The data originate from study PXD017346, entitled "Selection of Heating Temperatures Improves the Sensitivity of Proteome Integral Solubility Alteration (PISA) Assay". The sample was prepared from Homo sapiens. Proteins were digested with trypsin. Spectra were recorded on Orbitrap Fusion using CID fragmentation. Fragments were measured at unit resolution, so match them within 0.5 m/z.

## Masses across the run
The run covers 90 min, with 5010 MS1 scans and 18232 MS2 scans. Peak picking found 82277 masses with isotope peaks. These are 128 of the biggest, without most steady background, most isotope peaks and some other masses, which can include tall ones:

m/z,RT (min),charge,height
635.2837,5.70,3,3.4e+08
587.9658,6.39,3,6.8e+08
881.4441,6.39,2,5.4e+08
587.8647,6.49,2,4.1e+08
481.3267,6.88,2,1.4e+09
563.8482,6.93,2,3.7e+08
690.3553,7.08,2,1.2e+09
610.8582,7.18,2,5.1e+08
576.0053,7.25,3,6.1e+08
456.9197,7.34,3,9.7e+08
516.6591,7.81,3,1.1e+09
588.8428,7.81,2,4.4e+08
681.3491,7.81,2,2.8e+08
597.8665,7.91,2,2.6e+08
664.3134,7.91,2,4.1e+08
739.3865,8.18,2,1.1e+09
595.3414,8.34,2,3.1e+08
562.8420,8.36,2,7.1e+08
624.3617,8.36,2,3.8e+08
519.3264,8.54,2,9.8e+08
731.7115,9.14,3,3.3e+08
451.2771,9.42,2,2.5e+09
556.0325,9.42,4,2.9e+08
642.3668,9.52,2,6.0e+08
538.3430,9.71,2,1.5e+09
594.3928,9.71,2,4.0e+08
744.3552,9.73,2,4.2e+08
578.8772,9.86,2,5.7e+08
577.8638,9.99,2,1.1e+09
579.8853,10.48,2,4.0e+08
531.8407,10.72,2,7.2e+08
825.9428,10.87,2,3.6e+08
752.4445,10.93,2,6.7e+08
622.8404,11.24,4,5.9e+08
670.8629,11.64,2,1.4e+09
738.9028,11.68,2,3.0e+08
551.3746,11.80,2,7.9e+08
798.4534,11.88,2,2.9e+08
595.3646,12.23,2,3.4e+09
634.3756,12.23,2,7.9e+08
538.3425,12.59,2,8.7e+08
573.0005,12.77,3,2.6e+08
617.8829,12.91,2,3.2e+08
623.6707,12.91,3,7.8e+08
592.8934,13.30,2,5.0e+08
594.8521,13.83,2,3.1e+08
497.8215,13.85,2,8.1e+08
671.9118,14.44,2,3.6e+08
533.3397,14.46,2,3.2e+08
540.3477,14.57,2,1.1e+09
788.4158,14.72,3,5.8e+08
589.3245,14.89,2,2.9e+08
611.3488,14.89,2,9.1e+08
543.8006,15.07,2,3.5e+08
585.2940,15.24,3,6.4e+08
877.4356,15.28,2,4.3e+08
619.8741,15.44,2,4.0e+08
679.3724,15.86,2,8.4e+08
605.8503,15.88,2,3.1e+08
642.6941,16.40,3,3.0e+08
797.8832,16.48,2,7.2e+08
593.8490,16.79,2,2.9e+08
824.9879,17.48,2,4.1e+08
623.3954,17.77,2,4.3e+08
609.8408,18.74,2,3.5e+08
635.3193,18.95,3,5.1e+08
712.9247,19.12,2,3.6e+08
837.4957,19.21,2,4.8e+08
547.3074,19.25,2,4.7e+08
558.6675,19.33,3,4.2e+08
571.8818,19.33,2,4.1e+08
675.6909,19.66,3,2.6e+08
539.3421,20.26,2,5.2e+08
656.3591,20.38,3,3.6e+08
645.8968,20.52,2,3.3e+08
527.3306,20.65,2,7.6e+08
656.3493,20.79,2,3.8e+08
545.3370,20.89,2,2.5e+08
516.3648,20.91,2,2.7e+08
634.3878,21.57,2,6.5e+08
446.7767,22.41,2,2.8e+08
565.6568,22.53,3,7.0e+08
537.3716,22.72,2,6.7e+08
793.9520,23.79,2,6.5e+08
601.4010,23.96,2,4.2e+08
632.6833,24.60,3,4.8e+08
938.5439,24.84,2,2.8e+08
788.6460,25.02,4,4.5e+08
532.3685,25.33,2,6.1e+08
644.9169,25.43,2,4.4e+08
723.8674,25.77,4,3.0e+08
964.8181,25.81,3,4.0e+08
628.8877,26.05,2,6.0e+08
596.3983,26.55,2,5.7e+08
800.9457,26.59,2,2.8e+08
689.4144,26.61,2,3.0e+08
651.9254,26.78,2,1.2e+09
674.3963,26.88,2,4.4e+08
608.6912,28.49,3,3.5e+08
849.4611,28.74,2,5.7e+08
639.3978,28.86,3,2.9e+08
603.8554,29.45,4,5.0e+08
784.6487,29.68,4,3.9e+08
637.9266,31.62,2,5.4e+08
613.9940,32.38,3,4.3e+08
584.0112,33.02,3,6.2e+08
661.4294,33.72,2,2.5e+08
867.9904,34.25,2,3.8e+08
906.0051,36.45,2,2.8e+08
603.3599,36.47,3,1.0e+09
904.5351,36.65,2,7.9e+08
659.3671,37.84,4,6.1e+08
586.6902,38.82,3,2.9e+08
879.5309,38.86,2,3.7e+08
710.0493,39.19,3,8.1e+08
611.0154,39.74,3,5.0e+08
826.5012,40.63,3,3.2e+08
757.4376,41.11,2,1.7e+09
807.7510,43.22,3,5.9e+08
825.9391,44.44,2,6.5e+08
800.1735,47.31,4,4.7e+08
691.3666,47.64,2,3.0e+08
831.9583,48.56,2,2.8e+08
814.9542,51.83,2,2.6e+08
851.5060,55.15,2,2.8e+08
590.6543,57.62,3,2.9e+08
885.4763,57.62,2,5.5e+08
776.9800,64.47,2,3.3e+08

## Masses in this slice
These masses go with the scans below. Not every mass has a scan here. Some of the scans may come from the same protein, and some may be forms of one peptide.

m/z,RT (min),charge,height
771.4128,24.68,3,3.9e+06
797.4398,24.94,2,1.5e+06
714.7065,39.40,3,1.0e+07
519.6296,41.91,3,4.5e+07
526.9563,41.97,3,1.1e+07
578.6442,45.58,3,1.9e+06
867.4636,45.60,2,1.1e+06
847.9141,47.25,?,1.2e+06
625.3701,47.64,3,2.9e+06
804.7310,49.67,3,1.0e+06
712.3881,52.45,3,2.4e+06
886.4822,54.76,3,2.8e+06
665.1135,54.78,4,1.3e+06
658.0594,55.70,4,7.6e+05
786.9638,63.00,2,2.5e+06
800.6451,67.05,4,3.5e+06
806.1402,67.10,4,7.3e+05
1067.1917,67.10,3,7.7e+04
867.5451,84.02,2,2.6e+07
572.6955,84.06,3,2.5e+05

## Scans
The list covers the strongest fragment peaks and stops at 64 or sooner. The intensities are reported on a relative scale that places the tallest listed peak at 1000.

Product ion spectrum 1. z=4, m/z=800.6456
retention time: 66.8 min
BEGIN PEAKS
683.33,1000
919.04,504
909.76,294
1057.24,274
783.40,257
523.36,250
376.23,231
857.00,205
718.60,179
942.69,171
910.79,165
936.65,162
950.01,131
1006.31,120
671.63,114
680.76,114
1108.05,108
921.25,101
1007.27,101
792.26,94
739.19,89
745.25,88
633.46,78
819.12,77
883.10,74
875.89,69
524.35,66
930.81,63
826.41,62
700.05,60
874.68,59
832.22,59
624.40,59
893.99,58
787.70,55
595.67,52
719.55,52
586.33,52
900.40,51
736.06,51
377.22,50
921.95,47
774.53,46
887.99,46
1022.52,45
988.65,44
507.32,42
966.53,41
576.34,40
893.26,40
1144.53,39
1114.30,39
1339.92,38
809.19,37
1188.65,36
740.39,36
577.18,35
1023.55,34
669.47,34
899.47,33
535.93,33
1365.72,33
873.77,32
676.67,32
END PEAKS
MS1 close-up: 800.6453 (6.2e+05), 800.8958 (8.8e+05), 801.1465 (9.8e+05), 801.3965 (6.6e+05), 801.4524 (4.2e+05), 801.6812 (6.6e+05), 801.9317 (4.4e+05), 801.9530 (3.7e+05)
Interpretation: [TMT6plex]-IYNC[Carbamidomethyl]ELENVAEFEGLTDFSDTFK[TMT6plex]
Confidence in the match: 99%
Other contenders: none
Source protein: Myoferlin (MYOF, Q9NZM1)
Annotated peaks:
376.23: y1
523.36: y2
624.40: y3
739.19: y4
826.41: y5
680.76: y10++
745.25: y11++
883.10: y13++
1022.52: b6
683.33: b9++
718.60: b10++
921.25: b13++
1006.31: b15++
377.22: y1 isotope
524.35: y2 isotope
740.39: y4 isotope
1023.55: b6 isotope

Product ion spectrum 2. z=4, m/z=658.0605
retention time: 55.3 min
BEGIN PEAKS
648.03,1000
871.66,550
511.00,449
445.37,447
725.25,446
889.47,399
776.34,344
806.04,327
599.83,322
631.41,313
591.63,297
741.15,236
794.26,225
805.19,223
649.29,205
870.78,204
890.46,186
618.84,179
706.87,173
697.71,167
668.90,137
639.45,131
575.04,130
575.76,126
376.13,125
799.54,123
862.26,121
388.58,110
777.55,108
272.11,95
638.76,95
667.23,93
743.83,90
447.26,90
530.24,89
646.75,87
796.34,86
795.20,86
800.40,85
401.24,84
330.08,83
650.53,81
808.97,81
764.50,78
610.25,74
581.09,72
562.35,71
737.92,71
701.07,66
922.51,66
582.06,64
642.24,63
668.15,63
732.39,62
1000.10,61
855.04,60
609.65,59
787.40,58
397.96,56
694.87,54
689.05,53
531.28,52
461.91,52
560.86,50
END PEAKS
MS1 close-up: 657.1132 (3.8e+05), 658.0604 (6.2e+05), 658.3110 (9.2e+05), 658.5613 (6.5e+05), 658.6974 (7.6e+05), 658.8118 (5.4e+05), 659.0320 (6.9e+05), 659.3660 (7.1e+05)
Interpretation: [TMT6plex]-GDMDQIMESVLC[Carbamidomethyl]VQYTEEPR
Confidence in the match: 99%
Other contenders: none
Source protein: DnaJ homolog subfamily C member 9 (DNAJC9, Q8WXX5)
Annotated peaks:
272.11: y2
401.24: y3
530.24: y4
631.41: y5
794.26: y6
397.96: y6++
922.51: y7
461.91: y7++
648.03: y10++
697.71: y11++
741.15: y12++
870.78: y14++
776.34: b5
889.47: b6
445.37: b6++
725.25: b11++
1000.10: b15++
805.19: b12++ or y13++
795.20: y6 isotope
890.46: b6 isotope

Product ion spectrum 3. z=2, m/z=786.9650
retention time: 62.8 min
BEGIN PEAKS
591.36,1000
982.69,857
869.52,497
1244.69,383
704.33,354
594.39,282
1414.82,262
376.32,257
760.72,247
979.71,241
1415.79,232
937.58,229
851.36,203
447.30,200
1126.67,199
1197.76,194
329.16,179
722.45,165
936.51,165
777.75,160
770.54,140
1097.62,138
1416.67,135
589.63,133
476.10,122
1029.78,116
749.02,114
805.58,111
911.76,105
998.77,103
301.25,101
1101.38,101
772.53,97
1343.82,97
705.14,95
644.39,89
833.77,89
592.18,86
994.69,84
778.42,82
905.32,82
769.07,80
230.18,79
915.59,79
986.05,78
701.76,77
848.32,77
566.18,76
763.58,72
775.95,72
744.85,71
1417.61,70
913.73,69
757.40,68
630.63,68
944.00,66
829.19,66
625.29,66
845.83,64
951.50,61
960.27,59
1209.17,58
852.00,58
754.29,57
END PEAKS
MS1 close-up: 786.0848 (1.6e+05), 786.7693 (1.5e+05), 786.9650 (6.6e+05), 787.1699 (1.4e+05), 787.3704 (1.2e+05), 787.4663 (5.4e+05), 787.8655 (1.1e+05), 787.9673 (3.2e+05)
Interpretation: [TMT6plex]-VFDIFQFAK[TMT6plex]
Confidence in the match: 99%
Other contenders: none
Source protein: UDP-N-acetylhexosamine pyrophosphorylase (UAP1, Q16222)
Annotated peaks:
376.32: y1
447.30: y2
594.39: y3
722.45: y4
869.52: y5
982.69: y6
1097.62: y7
1244.69: y8
329.16: b1
591.36: b3
704.33: b4
851.36: b5
1126.67: b7
1197.76: b8
301.25: a1
951.50: a6
592.18: b3 isotope
705.14: b4 isotope

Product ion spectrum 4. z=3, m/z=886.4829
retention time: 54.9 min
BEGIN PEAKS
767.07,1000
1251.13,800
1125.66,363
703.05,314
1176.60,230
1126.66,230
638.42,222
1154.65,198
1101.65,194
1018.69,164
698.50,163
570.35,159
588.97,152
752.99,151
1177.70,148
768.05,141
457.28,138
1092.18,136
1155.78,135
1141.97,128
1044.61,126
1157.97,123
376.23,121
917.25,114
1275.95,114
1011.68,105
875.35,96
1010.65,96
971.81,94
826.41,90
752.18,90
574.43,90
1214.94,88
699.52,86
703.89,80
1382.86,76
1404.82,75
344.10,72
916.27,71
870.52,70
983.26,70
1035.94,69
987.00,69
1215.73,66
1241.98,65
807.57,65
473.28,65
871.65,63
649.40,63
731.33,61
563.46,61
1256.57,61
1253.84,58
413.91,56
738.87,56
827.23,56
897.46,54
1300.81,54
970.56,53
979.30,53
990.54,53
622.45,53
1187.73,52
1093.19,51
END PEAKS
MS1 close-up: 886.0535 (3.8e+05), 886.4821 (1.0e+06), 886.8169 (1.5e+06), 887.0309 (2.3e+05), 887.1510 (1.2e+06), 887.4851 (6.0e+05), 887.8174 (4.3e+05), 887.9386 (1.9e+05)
Interpretation: no peptide assigned

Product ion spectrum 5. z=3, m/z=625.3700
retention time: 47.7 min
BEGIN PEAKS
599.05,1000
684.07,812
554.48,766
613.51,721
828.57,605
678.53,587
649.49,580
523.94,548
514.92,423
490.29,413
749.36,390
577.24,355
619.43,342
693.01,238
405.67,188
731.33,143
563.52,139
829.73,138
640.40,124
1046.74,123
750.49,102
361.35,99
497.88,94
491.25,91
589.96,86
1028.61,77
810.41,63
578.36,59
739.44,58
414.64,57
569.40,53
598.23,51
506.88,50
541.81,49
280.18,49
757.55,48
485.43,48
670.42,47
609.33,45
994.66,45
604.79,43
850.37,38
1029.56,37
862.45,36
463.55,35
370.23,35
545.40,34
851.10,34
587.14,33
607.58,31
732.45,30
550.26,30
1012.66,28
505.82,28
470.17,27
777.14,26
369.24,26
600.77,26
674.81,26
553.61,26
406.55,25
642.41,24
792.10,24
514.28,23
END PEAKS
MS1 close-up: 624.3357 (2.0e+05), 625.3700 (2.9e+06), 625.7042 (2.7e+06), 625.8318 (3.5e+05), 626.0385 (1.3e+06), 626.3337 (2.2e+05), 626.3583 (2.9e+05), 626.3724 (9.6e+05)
Interpretation: [TMT6plex]-LLLTSAPSLATSPAFR
Confidence in the match: 99%
Other contenders: none
Source protein: Alpha-N-acetylglucosaminidase (NAGLU, P54802)
Annotated peaks:
490.29: y4
577.24: y5
678.53: y6
749.36: y7
862.45: y8
1046.74: y10
523.94: y10++
569.40: b3
670.42: b4
757.55: b5
828.57: b6
1012.66: b8
506.88: b8++
563.52: b9++
599.05: b10++
649.49: b11++
693.01: b12++
777.14: b14++
731.33: y7-H2O
994.66: b8-H2O
497.88: b8-H2O++
554.48: b9-H2O++
589.96: b10-H2O++
640.40: b11-H2O++
684.07: b12-H2O++
619.43: precursor-H2O+++
491.25: y4 isotope
578.36: y5 isotope
732.45: y7-H2O isotope
750.49: y7 isotope
829.73: b6 isotope

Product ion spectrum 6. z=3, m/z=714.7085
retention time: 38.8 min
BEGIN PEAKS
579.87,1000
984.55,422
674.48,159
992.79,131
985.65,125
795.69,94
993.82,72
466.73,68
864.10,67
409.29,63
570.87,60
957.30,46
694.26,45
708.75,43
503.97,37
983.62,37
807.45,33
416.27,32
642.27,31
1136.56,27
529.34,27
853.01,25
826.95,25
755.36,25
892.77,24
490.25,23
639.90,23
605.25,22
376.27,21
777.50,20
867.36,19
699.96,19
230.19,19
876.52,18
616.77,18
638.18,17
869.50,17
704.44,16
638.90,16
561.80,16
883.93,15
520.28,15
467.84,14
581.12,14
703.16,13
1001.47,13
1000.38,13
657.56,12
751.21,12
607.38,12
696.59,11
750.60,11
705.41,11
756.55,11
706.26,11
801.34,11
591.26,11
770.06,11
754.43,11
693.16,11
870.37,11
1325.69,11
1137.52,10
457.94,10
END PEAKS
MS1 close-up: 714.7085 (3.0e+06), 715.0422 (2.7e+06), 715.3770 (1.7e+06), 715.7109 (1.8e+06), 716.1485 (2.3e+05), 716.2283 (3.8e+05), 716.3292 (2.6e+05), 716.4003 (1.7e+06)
Interpretation: [TMT6plex]-WLLLNDPEDTSSGSK[TMT6plex], carrying a sodium ion in place of a proton (+21.982 Da) at an undetermined site
Confidence in the match: 90%
Other contenders: none
Source protein: Myoferlin (MYOF, Q9NZM1)
Annotated peaks:
376.27: y1
795.69: y6
466.73: y7++
579.87: y9++
807.45: y13++
864.10: y14++
416.27: b1
529.34: b2
642.27: b3
755.36: b4
984.55: b6
674.48: b9++
570.87: y9-H2O++
708.75: precursor-H2O+++
756.55: b4 isotope
985.65: b6 isotope

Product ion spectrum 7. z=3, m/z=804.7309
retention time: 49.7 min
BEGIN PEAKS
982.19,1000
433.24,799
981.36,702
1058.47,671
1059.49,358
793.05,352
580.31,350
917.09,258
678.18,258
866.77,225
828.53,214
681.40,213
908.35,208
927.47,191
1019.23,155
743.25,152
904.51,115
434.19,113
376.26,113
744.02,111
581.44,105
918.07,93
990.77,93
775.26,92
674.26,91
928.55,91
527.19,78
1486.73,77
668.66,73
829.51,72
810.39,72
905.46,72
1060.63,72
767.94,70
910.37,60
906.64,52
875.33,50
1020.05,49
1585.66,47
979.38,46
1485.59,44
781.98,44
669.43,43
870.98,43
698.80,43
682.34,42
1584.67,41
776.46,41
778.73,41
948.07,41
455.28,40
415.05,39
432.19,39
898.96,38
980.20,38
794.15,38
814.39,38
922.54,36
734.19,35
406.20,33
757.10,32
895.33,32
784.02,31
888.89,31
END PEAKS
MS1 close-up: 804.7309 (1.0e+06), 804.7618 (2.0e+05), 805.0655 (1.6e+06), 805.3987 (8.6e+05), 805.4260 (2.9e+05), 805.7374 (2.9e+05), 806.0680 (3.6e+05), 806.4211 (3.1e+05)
Interpretation: [Acetyl]-MREPEELMPDSGAVFTFGK[TMT6plex]
Confidence in the match: 99%
Other contenders: none
Source protein: X-linked retinitis pigmentosa GTPase regulator (RPGR, Q92834)
Annotated peaks:
376.26: y1
433.24: y2
580.31: y3
681.40: y4
828.53: y5
678.18: y11++
814.39: b6
1058.47: b8
1485.59: b13
1584.67: b14
793.05: b14++
866.77: b15++
917.09: b16++
990.77: b17++
1019.23: b18++
810.39: y5-H2O
910.37: b7-NH3
698.80: b12-H2O++
784.02: b14-H2O++
981.36: b17-H2O++
743.25: b13++ or y12++
908.35: b16-NH3++ or b16-H2O++
927.47: y6 or b7
434.19: y2 isotope
581.44: y3 isotope
682.34: y4 isotope
829.51: y5 isotope
1059.49: b8 isotope
1585.66: b14 isotope

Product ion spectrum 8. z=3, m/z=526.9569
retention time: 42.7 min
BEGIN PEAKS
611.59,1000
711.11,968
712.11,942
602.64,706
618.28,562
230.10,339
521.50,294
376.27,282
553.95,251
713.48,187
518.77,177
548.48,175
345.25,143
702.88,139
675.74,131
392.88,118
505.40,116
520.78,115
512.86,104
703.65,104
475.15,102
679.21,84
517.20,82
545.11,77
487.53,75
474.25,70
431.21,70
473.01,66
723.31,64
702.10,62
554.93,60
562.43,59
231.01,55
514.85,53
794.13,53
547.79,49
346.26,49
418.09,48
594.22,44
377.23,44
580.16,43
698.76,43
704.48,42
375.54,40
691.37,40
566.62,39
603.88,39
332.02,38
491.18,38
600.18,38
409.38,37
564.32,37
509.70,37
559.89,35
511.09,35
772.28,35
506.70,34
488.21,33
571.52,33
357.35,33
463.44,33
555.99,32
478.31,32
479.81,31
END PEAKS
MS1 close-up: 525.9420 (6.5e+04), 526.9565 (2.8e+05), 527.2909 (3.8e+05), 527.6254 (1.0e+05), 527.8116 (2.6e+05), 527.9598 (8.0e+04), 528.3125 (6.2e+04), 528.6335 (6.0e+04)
Interpretation: [TMT6plex]-DFINFISDK[TMT6plex] + a sodium ion in place of a proton (+21.982 Da) (site open)
Confidence in the match: 70%
Other contenders: none
Source protein: Thioredoxin-related transmembrane protein 1 (TMX1, Q9H3N1), if the peptide is right
Annotated peaks:
376.27: y1
713.48: y4
618.28: y8++
345.25: b1
602.64: b8++
377.23: y1 isotope

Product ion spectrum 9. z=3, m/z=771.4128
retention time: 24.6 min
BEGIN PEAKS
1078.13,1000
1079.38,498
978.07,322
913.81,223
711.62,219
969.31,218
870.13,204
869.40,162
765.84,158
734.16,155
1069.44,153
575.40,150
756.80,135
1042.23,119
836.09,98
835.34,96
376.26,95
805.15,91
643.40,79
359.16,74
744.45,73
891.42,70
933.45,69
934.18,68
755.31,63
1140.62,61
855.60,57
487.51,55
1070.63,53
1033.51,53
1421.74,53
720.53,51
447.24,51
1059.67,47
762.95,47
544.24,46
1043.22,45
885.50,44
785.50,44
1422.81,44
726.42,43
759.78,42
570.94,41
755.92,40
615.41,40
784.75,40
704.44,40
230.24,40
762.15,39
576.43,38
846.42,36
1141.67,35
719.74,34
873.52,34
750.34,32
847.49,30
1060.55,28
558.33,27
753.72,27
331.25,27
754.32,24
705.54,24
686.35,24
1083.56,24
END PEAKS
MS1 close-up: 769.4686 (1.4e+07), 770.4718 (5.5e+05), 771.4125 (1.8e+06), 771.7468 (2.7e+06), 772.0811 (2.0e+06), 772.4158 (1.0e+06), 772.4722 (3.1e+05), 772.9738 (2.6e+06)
Interpretation: not identified

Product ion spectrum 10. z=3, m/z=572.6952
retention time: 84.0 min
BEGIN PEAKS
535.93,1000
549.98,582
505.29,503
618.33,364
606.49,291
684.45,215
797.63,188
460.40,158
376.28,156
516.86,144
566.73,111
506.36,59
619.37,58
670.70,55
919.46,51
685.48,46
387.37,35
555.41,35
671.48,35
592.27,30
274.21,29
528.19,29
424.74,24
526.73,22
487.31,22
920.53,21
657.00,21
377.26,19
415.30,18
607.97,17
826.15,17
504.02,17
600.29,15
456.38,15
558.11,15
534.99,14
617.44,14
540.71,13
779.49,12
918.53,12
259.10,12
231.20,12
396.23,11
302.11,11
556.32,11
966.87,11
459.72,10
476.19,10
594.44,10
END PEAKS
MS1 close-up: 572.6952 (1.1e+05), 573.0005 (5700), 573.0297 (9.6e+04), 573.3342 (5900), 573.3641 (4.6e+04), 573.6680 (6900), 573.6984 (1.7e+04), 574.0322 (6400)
Interpretation: [TMT6plex]-ILVELAT[Dehydrated]FLEK[TMT6plex]
Confidence in the match: 90%
Other contenders: none
Source protein: Myoferlin (MYOF, Q9NZM1)
Annotated peaks:
376.28: y1
505.29: y2
618.33: y3
424.74: y5++
919.46: y6
460.40: y6++
516.86: y7++
555.41: b3
684.45: b4
797.63: b5
549.98: b8++
606.49: b9++
487.31: y2-H2O
566.73: precursor-H2O+++
377.26: y1 isotope
506.36: y2 isotope
556.32: b3 isotope
619.37: y3 isotope
685.48: b4 isotope
920.53: y6 isotope

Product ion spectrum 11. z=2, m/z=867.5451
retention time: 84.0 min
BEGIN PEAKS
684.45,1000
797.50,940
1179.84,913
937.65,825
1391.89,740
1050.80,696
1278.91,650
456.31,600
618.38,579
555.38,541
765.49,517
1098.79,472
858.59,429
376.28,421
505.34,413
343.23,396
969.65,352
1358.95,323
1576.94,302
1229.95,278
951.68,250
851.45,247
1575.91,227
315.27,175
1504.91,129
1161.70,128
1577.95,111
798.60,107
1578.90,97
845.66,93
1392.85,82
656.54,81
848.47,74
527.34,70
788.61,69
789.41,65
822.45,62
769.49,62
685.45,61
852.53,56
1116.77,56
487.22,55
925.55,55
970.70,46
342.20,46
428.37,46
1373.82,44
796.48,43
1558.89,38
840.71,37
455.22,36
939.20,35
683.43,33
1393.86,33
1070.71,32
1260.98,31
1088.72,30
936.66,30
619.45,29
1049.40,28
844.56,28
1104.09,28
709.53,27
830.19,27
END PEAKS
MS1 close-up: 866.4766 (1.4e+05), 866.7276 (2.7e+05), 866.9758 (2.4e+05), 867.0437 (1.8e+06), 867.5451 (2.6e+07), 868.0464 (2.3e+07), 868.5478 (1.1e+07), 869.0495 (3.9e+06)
Relative to scan 10, the neutral mass is about 18.01 Da heavier. Recurring here: that scan's b3, b4, b5, y1, y2 and y3. Moved by the same mass: scan 10's y6 to 937.65.
Interpretation: [TMT6plex]-ILVELATFLEK[TMT6plex]
Confidence in the match: 99%
Other contenders: none
Source protein: Myoferlin (MYOF, Q9NZM1)
Annotated peaks:
376.28: y1
505.34: y2
618.38: y3
765.49: y4
937.65: y6
1050.80: y7
1179.84: y8
1278.91: y9
1391.89: y10
343.23: b1
456.31: b2
555.38: b3
684.45: b4
797.50: b5
969.65: b7
1116.77: b8
1229.95: b9
1358.95: b10
848.47: y5-H2O
1161.70: y8-H2O
1373.82: y10-H2O
951.68: b7-H2O
1098.79: b8-H2O
315.27: a1
428.37: a2
527.34: a3
656.54: a4
769.49: a5
1088.72: a8
858.59: precursor-H2O++
619.45: y3 isotope
685.45: b4 isotope
798.60: b5 isotope
970.70: b7 isotope
1392.85: y10 isotope

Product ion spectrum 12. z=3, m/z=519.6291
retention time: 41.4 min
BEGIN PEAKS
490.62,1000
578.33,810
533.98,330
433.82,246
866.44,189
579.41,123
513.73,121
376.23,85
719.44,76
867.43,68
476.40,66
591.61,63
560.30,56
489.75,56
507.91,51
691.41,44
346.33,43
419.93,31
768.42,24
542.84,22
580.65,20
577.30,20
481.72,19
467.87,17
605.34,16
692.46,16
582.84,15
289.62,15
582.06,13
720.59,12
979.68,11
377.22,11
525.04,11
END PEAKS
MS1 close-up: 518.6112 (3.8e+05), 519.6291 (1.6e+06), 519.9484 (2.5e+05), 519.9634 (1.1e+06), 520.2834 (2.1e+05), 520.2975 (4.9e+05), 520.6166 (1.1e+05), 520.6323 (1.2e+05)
Interpretation: [TMT6plex]-DFINFISDK[TMT6plex]
Confidence in the match: 99%
Other contenders: none
Source protein: Thioredoxin-related transmembrane protein 1 (TMX1, Q9H3N1)
Annotated peaks:
376.23: y1
578.33: y3
691.41: y4
346.33: y4++
419.93: y5++
605.34: b3
719.44: b4
866.44: b5
433.82: b5++
490.62: b6++
533.98: b7++
560.30: y3-H2O
513.73: precursor-H2O+++
377.22: y1 isotope
579.41: y3 isotope
692.46: y4 isotope
720.59: b4 isotope
867.43: b5 isotope

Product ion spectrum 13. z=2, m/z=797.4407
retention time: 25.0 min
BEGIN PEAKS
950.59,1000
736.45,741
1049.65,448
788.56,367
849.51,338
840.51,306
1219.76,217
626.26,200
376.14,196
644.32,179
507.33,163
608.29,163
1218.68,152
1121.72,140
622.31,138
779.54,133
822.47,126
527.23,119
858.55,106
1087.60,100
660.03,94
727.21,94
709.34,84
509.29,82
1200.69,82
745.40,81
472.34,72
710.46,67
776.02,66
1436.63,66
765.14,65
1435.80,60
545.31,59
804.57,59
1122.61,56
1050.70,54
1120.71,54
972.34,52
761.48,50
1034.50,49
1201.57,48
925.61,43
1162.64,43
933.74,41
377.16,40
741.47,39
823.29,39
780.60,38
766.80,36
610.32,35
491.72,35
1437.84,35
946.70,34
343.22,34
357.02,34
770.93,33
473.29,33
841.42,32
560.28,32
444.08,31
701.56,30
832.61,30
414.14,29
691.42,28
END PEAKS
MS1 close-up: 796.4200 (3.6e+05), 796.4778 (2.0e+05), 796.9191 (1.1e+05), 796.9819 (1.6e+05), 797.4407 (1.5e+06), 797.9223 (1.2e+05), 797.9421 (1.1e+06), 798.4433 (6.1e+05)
Interpretation: SSTVGLVTLNDMK[TMT6plex]
Confidence in the match: 99%
Other contenders: none
Source protein: Protein FAM50A (FAM50A, Q14320) (or a close relative)
Annotated peaks:
376.14: y1
507.33: y2
622.31: y3
736.45: y4
849.51: y5
950.59: y6
1049.65: y7
1162.64: y8
1219.76: y9
660.03: y10++
545.31: b6
644.32: b7
745.40: b8
858.55: b9
1087.60: b11
1218.68: b12
527.23: b6-H2O
626.26: b7-H2O
840.51: b9-H2O
1200.69: b12-H2O
788.56: precursor-H2O++
377.16: y1 isotope
841.42: b9-H2O isotope
1050.70: y7 isotope

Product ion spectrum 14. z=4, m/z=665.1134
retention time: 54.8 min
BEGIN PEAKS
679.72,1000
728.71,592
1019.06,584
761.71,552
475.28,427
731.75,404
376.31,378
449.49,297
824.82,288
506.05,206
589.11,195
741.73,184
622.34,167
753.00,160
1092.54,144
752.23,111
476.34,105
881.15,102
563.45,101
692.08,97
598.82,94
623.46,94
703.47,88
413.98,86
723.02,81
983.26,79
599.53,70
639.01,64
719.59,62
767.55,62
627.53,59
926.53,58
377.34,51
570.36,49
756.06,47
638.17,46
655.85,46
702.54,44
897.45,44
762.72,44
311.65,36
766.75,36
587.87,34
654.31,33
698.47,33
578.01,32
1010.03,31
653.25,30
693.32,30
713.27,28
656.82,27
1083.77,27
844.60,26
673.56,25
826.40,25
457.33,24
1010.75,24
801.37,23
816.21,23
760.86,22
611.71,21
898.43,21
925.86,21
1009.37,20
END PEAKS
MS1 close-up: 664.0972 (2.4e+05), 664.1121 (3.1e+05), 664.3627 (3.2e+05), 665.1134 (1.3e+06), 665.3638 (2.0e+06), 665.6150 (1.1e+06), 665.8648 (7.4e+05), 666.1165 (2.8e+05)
Interpretation: [TMT6plex]-NIIQQAIDAGEVPSYNAFVK[TMT6plex] and a sodium ion in place of a proton (+21.982 Da), position not fixed by the fragments
Confidence in the match: 90%
Other contenders: none
Source protein: DnaJ homolog subfamily C member 9 (DNAJC9, Q8WXX5)
Annotated peaks:
376.31: y1
475.28: y2
622.34: y3
731.75: y11++
824.82: y13++
881.15: y14++
570.36: b3
698.47: b4
826.40: b5
413.98: b5++
897.45: b6
449.49: b6++
1010.75: b7
506.05: b7++
563.45: b8++
598.82: b9++
752.23: b12++
377.34: y1 isotope
476.34: y2 isotope
898.43: b6 isotope

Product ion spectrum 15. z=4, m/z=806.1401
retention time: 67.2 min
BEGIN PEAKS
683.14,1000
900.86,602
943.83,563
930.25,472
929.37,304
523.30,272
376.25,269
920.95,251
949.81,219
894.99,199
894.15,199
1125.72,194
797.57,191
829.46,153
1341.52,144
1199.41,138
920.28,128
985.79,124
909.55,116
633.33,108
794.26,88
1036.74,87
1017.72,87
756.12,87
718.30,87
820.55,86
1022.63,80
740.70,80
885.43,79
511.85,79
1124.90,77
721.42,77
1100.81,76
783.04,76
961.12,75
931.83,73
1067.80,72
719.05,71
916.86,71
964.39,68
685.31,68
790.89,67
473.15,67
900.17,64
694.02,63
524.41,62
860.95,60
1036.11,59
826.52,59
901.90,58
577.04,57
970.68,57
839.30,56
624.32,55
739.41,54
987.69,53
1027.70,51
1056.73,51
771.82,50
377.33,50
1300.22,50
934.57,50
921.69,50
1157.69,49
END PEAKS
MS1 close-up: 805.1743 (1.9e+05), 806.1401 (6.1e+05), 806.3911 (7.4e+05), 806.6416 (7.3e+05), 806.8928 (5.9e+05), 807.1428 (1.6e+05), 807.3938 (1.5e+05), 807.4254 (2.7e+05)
Against scan 1, this peptide measures about 21.98 Da heavier. The peaks in common include scan 1's b6, b9++, b10++, y1, y2, y3, y4 and y5. Moved by the same mass, divided by the ion's charge: scan 1's y11++ to 756.12, y13++ to 894.15.
Interpretation: [TMT6plex]-IYNC[Carbamidomethyl]ELENVAEFEGLTDFSDTFK[TMT6plex], carrying a sodium ion in place of a proton (+21.982 Da) at an undetermined site
Confidence in the match: 90%
Other contenders: none
Source protein: Myoferlin (MYOF, Q9NZM1)
Annotated peaks:
376.25: y1
523.30: y2
624.32: y3
739.41: y4
826.52: y5
756.12: y11++
829.46: y12++
894.15: y13++
929.37: y14++
1036.11: y16++
909.55: b5
1022.63: b6
633.33: b8++
683.14: b9++
718.30: b10++
783.04: b11++
949.81: b14++
1056.73: b16++
721.42: y4-H2O
820.55: y12-H2O++
377.33: y1 isotope
524.41: y2 isotope

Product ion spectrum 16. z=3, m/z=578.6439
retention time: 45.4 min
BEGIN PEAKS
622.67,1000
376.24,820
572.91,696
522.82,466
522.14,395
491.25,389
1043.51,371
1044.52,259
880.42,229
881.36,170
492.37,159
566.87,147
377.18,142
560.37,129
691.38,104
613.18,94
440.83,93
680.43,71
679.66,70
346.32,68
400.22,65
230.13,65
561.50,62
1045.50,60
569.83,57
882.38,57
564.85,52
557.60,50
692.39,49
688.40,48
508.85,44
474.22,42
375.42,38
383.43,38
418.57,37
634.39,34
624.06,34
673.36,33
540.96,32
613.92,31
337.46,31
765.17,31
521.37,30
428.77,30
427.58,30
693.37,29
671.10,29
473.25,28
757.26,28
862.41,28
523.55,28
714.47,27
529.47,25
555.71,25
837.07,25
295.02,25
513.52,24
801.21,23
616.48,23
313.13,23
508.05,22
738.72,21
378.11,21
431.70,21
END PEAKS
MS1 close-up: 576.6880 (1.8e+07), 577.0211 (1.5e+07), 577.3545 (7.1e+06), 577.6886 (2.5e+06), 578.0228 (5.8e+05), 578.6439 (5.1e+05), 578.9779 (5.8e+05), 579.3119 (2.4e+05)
Interpretation: [TMT6plex]-GISFMDYLSDK[TMT6plex]
Confidence in the match: 99%
Other contenders: none
Source protein: Bridge-like lipid transfer protein family member 3B (BLTP3B, A0JNW5)
Annotated peaks:
376.24: y1
491.25: y2
691.38: y4
400.22: b2
634.39: b4
880.42: b6
440.83: b6++
1043.51: b7
522.14: b7++
622.67: b9++
473.25: y2-H2O
474.22: y2-NH3
560.37: y3-H2O
673.36: y4-H2O
862.41: b6-H2O
613.18: b9-H2O++
572.91: precursor-H2O+++
377.18: y1 isotope
492.37: y2 isotope
561.50: y3-H2O isotope
692.39: y4 isotope
1044.52: b7 isotope

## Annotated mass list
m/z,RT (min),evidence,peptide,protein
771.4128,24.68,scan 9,unlabelled,-
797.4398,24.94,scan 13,SSTVGLVTLNDMK[TMT6plex],FAM50A (or a close relative)
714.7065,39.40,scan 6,"[TMT6plex]-WLLLNDPEDTSSGSK[TMT6plex] and a sodium ion in place of a proton (+21.982 Da), position not fixed by the fragments",MYOF
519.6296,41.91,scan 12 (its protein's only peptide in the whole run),[TMT6plex]-DFINFISDK[TMT6plex],TMX1 (rests on one peptide)
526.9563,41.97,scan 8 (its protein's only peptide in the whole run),"[TMT6plex]-DFINFISDK[TMT6plex], carrying a sodium ion in place of a proton (+21.982 Da) at an undetermined site (uncertain)","TMX1, if the peptide is right (rests on one peptide)"
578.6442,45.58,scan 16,[TMT6plex]-GISFMDYLSDK[TMT6plex],BLTP3B
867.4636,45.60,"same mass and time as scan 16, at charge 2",[TMT6plex]-GISFMDYLSDK[TMT6plex],BLTP3B
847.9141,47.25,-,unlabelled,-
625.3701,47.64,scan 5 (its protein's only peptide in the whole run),[TMT6plex]-LLLTSAPSLATSPAFR,NAGLU (rests on one peptide)
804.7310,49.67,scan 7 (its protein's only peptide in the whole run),[Acetyl]-MREPEELMPDSGAVFTFGK[TMT6plex],RPGR (rests on one peptide)
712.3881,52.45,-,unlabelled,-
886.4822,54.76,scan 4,unlabelled,-
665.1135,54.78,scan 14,[TMT6plex]-NIIQQAIDAGEVPSYNAFVK[TMT6plex] + a sodium ion in place of a proton (+21.982 Da) (site open),DNAJC9
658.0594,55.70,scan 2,[TMT6plex]-GDMDQIMESVLC[Carbamidomethyl]VQYTEEPR,DNAJC9
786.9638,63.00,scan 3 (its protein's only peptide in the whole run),[TMT6plex]-VFDIFQFAK[TMT6plex],UAP1 (rests on one peptide)
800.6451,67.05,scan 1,[TMT6plex]-IYNC[Carbamidomethyl]ELENVAEFEGLTDFSDTFK[TMT6plex],MYOF
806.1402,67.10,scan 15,[TMT6plex]-IYNC[Carbamidomethyl]ELENVAEFEGLTDFSDTFK[TMT6plex] + a sodium ion in place of a proton (+21.982 Da) (site open),MYOF
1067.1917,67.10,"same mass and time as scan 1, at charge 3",[TMT6plex]-IYNC[Carbamidomethyl]ELENVAEFEGLTDFSDTFK[TMT6plex],MYOF
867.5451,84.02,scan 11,[TMT6plex]-ILVELATFLEK[TMT6plex],MYOF
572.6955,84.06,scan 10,[TMT6plex]-ILVELAT[Dehydrated]FLEK[TMT6plex],MYOF

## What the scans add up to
- Scans 1, 6, 10, 11 and 15: 3 peptides of Myoferlin (MYOF, Q9NZM1). These scans cover residues 299-313, 537-547 and 1480-1502 of its 2061 residues.
- Scans 2 and 14: 2 peptides of DnaJ homolog subfamily C member 9 (DNAJC9, Q8WXX5). These scans cover residues 139-158 and 161-180 of its 260 residues.